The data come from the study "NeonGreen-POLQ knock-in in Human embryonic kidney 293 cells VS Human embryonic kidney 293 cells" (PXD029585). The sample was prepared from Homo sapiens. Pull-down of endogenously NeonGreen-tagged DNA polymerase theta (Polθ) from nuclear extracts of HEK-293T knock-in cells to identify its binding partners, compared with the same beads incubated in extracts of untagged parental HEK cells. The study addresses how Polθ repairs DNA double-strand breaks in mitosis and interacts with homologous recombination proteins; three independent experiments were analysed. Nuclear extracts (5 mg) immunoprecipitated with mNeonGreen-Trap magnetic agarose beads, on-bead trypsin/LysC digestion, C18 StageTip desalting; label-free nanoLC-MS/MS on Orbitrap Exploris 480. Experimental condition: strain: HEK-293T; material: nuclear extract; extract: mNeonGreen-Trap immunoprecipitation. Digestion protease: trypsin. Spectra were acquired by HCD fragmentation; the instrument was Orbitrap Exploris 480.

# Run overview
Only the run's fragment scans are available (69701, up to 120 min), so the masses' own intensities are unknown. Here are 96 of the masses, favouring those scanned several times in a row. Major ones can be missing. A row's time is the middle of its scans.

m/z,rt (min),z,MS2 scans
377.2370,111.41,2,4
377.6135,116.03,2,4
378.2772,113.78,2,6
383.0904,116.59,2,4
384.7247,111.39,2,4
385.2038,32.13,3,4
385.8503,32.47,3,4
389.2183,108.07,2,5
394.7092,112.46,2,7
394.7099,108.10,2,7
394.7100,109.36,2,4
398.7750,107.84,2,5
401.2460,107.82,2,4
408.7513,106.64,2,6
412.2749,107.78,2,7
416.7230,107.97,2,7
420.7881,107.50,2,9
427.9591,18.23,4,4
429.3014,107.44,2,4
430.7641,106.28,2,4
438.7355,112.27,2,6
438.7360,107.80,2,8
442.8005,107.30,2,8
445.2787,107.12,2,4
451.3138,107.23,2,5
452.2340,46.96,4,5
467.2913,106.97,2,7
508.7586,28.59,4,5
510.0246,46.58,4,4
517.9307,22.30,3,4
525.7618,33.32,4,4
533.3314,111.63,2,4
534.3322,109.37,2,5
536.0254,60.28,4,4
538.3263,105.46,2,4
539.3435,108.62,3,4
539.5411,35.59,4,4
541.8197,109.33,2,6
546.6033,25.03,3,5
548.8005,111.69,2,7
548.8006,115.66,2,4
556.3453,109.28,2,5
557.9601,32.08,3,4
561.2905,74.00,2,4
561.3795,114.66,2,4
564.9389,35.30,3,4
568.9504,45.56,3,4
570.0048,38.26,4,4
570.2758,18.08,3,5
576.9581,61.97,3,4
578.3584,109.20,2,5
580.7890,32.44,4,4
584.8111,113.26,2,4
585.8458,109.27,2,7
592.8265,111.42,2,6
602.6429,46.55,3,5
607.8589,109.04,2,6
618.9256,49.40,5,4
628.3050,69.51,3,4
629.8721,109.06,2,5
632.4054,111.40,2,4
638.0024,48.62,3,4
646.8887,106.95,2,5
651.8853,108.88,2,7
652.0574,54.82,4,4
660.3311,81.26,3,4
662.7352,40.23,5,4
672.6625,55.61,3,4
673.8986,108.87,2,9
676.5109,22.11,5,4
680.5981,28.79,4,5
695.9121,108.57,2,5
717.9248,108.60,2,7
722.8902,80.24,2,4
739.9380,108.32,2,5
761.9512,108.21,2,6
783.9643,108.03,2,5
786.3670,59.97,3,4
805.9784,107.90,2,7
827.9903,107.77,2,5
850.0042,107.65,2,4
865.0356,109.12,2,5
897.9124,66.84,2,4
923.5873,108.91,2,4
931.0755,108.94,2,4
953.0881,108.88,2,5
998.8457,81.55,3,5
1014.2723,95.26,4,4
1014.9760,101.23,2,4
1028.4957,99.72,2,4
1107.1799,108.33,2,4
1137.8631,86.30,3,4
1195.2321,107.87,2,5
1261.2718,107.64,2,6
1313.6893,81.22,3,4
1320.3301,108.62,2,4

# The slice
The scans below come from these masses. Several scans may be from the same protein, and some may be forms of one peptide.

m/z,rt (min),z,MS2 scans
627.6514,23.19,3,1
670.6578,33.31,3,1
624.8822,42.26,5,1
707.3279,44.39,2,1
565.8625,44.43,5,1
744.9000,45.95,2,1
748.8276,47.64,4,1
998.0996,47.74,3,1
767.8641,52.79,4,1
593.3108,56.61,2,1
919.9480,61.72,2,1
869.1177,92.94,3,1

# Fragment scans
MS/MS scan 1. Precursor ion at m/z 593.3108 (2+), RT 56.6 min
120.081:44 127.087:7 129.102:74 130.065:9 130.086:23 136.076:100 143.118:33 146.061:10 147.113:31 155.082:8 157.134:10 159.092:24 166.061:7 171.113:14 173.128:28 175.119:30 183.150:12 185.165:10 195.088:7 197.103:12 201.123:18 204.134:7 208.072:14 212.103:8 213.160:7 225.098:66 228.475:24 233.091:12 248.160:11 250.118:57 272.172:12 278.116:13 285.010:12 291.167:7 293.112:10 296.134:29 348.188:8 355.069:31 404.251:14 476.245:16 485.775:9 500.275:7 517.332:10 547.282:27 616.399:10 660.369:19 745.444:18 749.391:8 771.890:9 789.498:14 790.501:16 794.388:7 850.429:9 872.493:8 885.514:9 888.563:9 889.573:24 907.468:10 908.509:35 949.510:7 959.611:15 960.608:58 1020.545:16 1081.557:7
Annotation: 147.11 is y1+ | 248.16 is y2+ | 404.25 is y4+ | 517.33 is y5+ | 616.40 is y6+ | 745.44 is y7+ | 908.51 is y8+ | 278.12 is b2+ | 129.10 is y1-H2O+ | 130.09 is y1-NH3+ | 250.12 is a2+ | 136.08 is Y immonium
Candidate: NYYEVLGVTK
Probability: 99%
Could also be: n/a

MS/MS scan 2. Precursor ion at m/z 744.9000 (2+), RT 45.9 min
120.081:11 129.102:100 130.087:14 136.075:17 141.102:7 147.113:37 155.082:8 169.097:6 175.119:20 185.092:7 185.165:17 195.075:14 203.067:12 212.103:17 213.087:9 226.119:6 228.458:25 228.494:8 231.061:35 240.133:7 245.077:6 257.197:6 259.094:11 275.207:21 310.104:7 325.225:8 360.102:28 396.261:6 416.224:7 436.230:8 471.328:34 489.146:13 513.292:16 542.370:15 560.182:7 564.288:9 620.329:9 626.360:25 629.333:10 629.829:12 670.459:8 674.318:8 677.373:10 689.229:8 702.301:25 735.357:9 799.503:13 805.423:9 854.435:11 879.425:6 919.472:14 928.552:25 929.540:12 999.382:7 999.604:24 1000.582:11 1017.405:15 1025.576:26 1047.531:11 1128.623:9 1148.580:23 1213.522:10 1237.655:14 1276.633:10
Annotation: 175.12 is y1+ | 436.23 is y3+ | 564.29 is y4+ | 677.37 is y5+ | 805.42 is y6+ | 919.47 is y7+ | 1047.53 is y8+ | 1148.58 is y9+ | 1276.63 is y10+ | 185.17 is a2+ | 120.08 is F immonium
Candidate: VLQTQNQLQFNR
Probability: 99%
Could also be: n/a
Further peaks fit a co-eluting peptide: NPDPGSGPGTLPDPSSKPLPGSR, charge 3, m/z 744.04; its peaks: 212.10 is b2+ | 416.22 is y4+ | 626.36 is y6+ | 1025.58 is y10+ | 1237.66 is y12+

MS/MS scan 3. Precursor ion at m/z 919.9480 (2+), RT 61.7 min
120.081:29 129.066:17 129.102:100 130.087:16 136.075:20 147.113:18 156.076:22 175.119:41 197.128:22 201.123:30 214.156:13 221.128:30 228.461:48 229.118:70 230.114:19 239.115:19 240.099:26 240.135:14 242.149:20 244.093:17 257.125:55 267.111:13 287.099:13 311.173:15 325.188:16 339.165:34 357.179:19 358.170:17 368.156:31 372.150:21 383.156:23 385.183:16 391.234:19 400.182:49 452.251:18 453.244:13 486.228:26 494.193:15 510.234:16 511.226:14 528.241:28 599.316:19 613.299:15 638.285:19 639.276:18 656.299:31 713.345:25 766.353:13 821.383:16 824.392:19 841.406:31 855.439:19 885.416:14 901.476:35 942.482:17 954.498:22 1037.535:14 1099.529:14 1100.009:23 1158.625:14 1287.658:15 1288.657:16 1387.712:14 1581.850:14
Annotation: 287.10 is y3+ | 400.18 is y4+ | 528.24 is y5+ | 656.30 is y6+ | 885.42 is y8+ | 229.12 is b2+ | 713.35 is b6+ | 841.41 is b7+ | 954.50 is b8+ | 383.16 is y4-NH3+ | 639.28 is y6-NH3+ | 1037.54 is b9-H2O+ | 201.12 is a2+ | 339.17 is internal QLN[Ammonia-loss] | 357.18 is internal IDQ | 358.17 is internal TQQ | 372.15 is internal DQQ | 385.18 is internal QQQ | 486.23 is internal TQQQ
Candidate: VEIDQQQLTQQQLN[Ammonia-loss]GN
Probability: 40%
Could also be: VEIDQQQLTQQQLNGN[Ammonia-loss] 35%

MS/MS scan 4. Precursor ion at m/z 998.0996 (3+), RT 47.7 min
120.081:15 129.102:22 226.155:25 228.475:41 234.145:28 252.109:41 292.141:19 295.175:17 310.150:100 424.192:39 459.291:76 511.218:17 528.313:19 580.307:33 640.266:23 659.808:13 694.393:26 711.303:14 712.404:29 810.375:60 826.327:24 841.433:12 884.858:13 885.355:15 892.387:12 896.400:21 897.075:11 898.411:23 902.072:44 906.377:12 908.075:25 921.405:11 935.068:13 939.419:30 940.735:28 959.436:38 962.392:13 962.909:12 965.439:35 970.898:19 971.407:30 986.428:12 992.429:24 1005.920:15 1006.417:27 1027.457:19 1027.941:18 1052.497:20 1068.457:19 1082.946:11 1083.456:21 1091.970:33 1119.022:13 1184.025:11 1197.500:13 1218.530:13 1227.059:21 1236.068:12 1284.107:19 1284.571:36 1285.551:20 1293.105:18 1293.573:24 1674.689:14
Annotation: 234.15 is y2+ | 459.29 is y4+ | 810.38 is y7+ | 1052.50 is y9+ | 659.81 is y11++ | 898.41 is y15++ | 962.91 is y16++ | 940.74 is y24+++ | 310.15 is b3+ | 424.19 is b4+ | 511.22 is b5+ | 640.27 is b6+ | 711.30 is b7+ | 826.33 is b8+ | 939.42 is b9+ | 1068.46 is b10+ | 1197.50 is b11+ | 1674.69 is b15+ | 906.38 is b16++ | 970.90 is b17++ | 1027.46 is b18++ | 1091.97 is b19++ | 1184.03 is b21++ | 129.10 is y1-H2O+ | 528.31 is y5-H3PO4+ | 712.40 is y7-H3PO4+ | 841.43 is y8-H3PO4+ | 1236.07 is y22-H3PO4++ | 1293.11 is y23-H3PO4++ | 292.14 is b3-H2O+ | 921.41 is b9-H2O+ | 962.39 is b17-NH3++ | 1082.95 is b19-H2O++ | 1083.46 is b19-NH3++ | 1218.53 is b22-H3PO4++ | 965.44 is precursor-H3PO4+++ | 992.43 is precursor-NH3+++ | 226.16 is internal PK | 252.11 is internal HN | 120.08 is F immonium | 971.41 is b17++ isotope
Candidate: TAHNSEADLEESFNEHELEPSS[Phospho]PKSK
Probability: 95%
Could also be: n/a

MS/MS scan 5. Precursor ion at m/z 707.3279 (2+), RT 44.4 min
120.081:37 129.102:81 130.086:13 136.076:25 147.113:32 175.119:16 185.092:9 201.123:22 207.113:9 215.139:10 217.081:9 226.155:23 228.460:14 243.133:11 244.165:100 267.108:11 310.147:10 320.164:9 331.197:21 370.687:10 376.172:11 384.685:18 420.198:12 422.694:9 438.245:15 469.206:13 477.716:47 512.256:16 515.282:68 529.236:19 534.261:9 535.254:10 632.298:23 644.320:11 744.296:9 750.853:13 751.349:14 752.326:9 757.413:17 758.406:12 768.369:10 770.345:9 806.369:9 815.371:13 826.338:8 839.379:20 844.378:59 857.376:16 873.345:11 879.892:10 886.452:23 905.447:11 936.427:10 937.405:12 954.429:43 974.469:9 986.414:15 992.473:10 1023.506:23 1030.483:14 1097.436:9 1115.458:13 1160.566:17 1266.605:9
Annotation: 147.11 is y1+ | 244.17 is y2+ | 331.20 is y3+ | 515.28 is y5+ | 644.32 is y6+ | 757.41 is y7+ | 886.45 is y8+ | 1023.51 is y9+ | 512.26 is y9++ | 1266.61 is y11+ | 770.35 is b6+ | 129.10 is y1-H2O+ | 130.09 is y1-NH3+ | 226.16 is y2-H2O+ | 752.33 is b6-H2O+ | 120.08 is F immonium
Candidate: FNEHELEPSSPK
Probability: 90%
Could also be: n/a

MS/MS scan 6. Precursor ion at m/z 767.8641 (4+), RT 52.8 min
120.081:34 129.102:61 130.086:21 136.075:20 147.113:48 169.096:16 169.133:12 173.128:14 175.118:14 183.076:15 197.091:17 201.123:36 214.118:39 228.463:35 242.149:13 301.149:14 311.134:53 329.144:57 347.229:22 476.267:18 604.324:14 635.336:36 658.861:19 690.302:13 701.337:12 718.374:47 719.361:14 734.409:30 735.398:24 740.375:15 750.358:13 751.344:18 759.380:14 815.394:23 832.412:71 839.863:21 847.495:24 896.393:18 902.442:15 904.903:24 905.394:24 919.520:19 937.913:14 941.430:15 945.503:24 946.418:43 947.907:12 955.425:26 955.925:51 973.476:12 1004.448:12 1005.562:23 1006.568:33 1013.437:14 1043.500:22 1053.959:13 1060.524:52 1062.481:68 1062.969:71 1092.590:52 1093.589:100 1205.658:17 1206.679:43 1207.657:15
Annotation: 147.11 is y1+ | 347.23 is y3+ | 476.27 is y4+ | 604.32 is y5+ | 718.37 is y6+ | 832.41 is y7+ | 945.50 is y8+ | 1060.52 is y9+ | 214.12 is b2+ | 301.15 is b3+ | 904.90 is b16++ | 955.43 is b17++ | 1062.48 is b19++ | 129.10 is y1-H2O+ | 130.09 is y1-NH3+ | 701.34 is y6-NH3+ | 815.39 is y7-NH3+ | 1043.50 is y9-NH3+ | 197.09 is b2-NH3+ | 896.39 is b16-NH3++ | 946.42 is b17-H2O++ | 1053.96 is b19-NH3++ | 120.08 is F immonium | 955.93 is b17++ isotope
Candidate: VNSEGEFDKDRDSISETVDLNNQETVK
Probability: 90%
Could also be: n/a

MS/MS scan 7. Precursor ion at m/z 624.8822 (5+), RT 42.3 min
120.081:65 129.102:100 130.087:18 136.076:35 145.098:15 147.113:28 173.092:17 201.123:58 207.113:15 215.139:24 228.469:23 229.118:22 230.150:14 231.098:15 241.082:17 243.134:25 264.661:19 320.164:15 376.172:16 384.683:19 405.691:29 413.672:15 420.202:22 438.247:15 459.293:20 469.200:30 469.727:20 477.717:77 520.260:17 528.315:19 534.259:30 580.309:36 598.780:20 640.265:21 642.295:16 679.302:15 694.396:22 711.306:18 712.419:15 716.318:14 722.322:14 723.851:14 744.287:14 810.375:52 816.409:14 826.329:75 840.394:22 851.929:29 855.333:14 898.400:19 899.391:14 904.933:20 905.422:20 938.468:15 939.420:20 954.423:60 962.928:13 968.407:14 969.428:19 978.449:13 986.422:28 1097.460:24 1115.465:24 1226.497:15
Compared with scan 4, this peptide measures about 128.10 Da heavier. Recurring here: scan 4's y4+, y7+, y15++ and y16++. Moved by the same mass: scan 4's b3+ to 438.25 (b4+ here), b8+ to 954.42 (b9+ here).
Annotation: 147.11 is y1+ | 459.29 is y4+ | 810.38 is y7+ | 405.69 is y7++ | 939.42 is y8+ | 898.40 is y15++ | 962.93 is y16++ | 230.15 is b2+ | 438.25 is b4+ | 320.16 is b6++ | 384.68 is b7++ | 420.20 is b8++ | 954.42 is b9+ | 477.72 is b9++ | 534.26 is b10++ | 598.78 is b11++ | 129.10 is y1-H2O+ | 130.09 is y1-NH3+ | 528.32 is y5-H3PO4+ | 264.66 is y5-H3PO4++ | 978.45 is y17-H3PO4++ | 376.17 is b7-NH3++ | 469.20 is b9-NH3++ | 145.10 is internal TA-CO | 173.09 is internal TA | 201.12 is internal DL-CO | 215.14 is internal LE-CO | 229.12 is internal DL | 243.13 is internal LE | 120.08 is F immonium
Candidate: KTAHNSEADLEESFNEHELEPSS[Phospho]PKSK
Probability: 95%
Could also be: n/a

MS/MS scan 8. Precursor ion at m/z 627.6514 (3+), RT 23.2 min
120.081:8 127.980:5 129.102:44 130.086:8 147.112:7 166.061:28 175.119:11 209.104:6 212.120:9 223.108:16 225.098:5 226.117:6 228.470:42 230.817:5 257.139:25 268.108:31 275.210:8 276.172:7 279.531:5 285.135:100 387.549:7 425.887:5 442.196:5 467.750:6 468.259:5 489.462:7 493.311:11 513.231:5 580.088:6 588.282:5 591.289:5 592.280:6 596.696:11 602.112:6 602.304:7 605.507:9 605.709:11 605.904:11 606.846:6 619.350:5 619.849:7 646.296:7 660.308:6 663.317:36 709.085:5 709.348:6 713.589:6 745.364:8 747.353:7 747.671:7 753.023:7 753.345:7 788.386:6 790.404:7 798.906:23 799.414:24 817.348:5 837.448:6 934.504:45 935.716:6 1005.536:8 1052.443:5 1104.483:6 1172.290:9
Annotation: 147.11 is y1+ | 275.21 is y2+ | 493.31 is y4+ | 837.45 is y8+ | 934.50 is y9+ | 467.75 is y9++ | 1005.54 is y10+ | 798.91 is y15++ | 285.14 is b2+ | 129.10 is y1-H2O+ | 130.09 is y1-NH3+ | 790.40 is y15-NH3++ | 257.14 is a2+ | 226.12 is internal APG | 442.20 is internal PGATD | 513.23 is internal PGATDA | 592.28 is internal PDKNH | 663.32 is internal PDKNHA | 120.08 is F immonium | 799.41 is y15++ isotope
Candidate: FHPDKNHAPGATDAFKK
Probability: 90%
Could also be: n/a

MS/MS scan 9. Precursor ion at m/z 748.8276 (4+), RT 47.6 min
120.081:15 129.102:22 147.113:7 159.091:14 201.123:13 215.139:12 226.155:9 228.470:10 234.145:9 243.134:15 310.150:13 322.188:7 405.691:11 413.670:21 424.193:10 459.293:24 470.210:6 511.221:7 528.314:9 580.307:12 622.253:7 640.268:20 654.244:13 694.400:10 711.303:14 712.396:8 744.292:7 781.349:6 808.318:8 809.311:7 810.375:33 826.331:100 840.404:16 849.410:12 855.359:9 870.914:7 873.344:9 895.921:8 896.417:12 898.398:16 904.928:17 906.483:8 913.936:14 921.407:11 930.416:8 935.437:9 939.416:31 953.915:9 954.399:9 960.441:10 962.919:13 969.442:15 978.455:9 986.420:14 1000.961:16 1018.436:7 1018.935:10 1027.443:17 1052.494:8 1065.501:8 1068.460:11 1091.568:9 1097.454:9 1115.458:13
Same neutral mass as scan 4, at another charge and at about the same time. Shared peaks include that scan's b10+, b18++, y2+, y4+, y7+, y9+, y15++ and y16++.
Annotation: 147.11 is y1+ | 234.15 is y2+ | 459.29 is y4+ | 810.38 is y7+ | 405.69 is y7++ | 1052.49 is y9+ | 781.35 is y13++ | 898.40 is y15++ | 962.92 is y16++ | 310.15 is b3+ | 424.19 is b4+ | 511.22 is b5+ | 640.27 is b6+ | 711.30 is b7+ | 826.33 is b8+ | 413.67 is b8++ | 939.42 is b9+ | 470.21 is b9++ | 1068.46 is b10+ | 1027.44 is b18++ | 129.10 is y1-H2O+ | 528.31 is y5-H3PO4+ | 712.40 is y7-H3PO4+ | 849.41 is y15-H3PO4++ | 913.94 is y16-H3PO4++ | 953.92 is y16-H2O++ | 954.40 is y16-NH3++ | 978.46 is y17-H3PO4++ | 622.25 is b6-H2O+ | 808.32 is b8-H2O+ | 809.31 is b8-NH3+ | 921.41 is b9-H2O+ | 1018.44 is b18-H2O++ | 1018.94 is b18-NH3++ | 215.14 is internal LE-CO | 226.16 is internal PK | 243.13 is internal LE | 120.08 is F immonium
Candidate: TAHNSEADLEESFNEHELEPSS[Phospho]PKSK
Probability: 95%
Could also be: n/a

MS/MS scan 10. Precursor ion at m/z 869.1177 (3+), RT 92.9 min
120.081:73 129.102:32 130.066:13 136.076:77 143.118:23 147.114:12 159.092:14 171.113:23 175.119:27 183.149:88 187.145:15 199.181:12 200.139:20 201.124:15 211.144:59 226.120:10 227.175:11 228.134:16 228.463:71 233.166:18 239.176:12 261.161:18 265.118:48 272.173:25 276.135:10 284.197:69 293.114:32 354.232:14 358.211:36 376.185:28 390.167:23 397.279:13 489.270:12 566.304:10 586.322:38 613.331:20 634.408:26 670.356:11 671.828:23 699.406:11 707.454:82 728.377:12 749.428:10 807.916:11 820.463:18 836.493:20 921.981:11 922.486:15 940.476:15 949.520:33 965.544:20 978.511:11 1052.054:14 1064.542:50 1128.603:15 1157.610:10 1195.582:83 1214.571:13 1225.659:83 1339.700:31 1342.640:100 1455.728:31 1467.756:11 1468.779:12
Annotation: 175.12 is y1+ | 272.17 is y2+ | 707.45 is y6+ | 354.23 is y6++ | 836.49 is y7+ | 965.54 is y8+ | 1128.60 is y9+ | 1225.66 is y10+ | 613.33 is y10++ | 1339.70 is y11+ | 670.36 is y11++ | 1467.76 is y12+ | 807.92 is y13++ | 921.98 is y15++ | 978.51 is y16++ | 1052.05 is y17++ | 293.11 is b2+ | 390.17 is b3+ | 265.12 is a2+ | 358.21 is internal PIF | 376.19 is internal FLD | 489.27 is internal IFLD | 586.32 is internal PIFLD | 699.41 is internal PIFLDI | 120.08 is F immonium | 136.08 is Y immonium | 922.49 is y15++ isotope
Candidate: YEPIFLDIFQNPYEEPPKLPR
Probability: 99%
Could also be: n/a

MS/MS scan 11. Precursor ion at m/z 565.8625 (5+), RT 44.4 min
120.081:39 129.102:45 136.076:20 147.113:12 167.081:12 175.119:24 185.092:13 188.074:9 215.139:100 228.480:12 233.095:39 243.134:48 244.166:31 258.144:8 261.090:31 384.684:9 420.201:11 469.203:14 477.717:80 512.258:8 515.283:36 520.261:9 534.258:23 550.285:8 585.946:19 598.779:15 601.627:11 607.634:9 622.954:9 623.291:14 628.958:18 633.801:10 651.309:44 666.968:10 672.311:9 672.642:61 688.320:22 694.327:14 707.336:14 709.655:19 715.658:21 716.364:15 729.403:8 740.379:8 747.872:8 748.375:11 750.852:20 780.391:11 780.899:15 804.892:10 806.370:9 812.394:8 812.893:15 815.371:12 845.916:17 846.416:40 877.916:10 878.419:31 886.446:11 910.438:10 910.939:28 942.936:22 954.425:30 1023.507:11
Relative to scan 5, this peptide measures about 1411.63 Da heavier. The peaks in common include that scan's y1+, y2+, y5+, y8+, y9+ and y9++.
Annotation: 147.11 is y1+ | 244.17 is y2+ | 515.28 is y5+ | 258.14 is y5++ | 886.45 is y8+ | 1023.51 is y9+ | 512.26 is y9++ | 633.80 is y11++ | 707.34 is y12++ | 750.85 is y13++ | 815.37 is y14++ | 384.68 is b7++ | 420.20 is b8++ | 954.43 is b9+ | 477.72 is b9++ | 534.26 is b10++ | 598.78 is b11++ | 129.10 is y1-H2O+ | 740.38 is y7-NH3+ | 806.37 is y14-H2O++ | 469.20 is b9-NH3++ | 120.08 is F immonium
Candidate: KTAHNSEADLEESFNEHELEPSSPK
Probability: 99%
Could also be: n/a

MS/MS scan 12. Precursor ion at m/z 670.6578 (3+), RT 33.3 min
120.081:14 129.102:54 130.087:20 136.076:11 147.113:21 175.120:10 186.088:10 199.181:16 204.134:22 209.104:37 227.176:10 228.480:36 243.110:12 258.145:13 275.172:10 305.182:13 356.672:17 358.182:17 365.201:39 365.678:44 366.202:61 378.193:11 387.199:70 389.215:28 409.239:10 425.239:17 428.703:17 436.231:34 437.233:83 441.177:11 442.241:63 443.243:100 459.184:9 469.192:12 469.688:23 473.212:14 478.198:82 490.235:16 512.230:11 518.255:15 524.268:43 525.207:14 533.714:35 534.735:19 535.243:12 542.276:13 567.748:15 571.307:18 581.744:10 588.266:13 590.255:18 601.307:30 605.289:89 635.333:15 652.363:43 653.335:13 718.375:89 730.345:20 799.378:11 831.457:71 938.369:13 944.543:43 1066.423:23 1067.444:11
Annotation: 147.11 is y1+ | 275.17 is y2+ | 389.22 is y3+ | 518.26 is y4+ | 605.29 is y5+ | 718.38 is y6+ | 831.46 is y7+ | 944.54 is y8+ | 358.18 is b3+ | 473.21 is b4+ | 601.31 is b5+ | 730.35 is b6+ | 365.68 is b6++ | 441.18 is b7++ | 938.37 is b8+ | 469.69 is b8++ | 1066.42 is b9+ | 533.71 is b9++ | 590.26 is b10++ | 129.10 is y1-H2O+ | 130.09 is y1-NH3+ | 258.15 is y2-NH3+ | 588.27 is y5-NH3+ | 356.67 is b6-H2O++ | 525.21 is b9-NH3++ | 581.74 is b10-NH3++ | 459.18 is internal SENQ
Candidate: SNRDKEC[Trioxidation]GQLLISENQK
Probability: 90%
Could also be: n/a

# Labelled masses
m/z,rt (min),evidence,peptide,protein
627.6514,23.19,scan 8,FHPDKNHAPGATDAFKK,DNAJB14
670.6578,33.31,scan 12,SNRDKEC[Trioxidation]GQLLISENQK,PHF6
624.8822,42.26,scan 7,KTAHNSEADLEESFNEHELEPSS[Phospho]PKSK,PHF6
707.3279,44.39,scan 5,FNEHELEPSSPK,PHF6
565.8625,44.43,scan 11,KTAHNSEADLEESFNEHELEPSSPK,PHF6
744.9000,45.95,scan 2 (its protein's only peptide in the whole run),VLQTQNQLQFNR,KIAA0753 (rests on one peptide)
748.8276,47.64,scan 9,TAHNSEADLEESFNEHELEPSS[Phospho]PKSK,PHF6
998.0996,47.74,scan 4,TAHNSEADLEESFNEHELEPSS[Phospho]PKSK,PHF6
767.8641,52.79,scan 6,VNSEGEFDKDRDSISETVDLNNQETVK,USP33
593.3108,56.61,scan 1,NYYEVLGVTK,DNAJB14
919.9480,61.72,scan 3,VEIDQQQLTQQQLN[Ammonia-loss]GN (only a guess),"PHF6, if the peptide is right"
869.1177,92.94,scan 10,YEPIFLDIFQNPYEEPPKLPR,RBL1

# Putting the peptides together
- Scans 1 and 8: 2 peptides of DnaJ homolog subfamily B member 14 (DNAJB14, Q8TBM8). These scans cover residues 108-117 and 135-151 of its 379 residues.
- Scans 4, 5, 7, 9, 11 and 12: 5 peptides of PHD finger protein 6 (PHF6, Q8IWS0). These scans cover residues 22-38 and 133-159 of its 365 residues. Scan 3 may belong here too.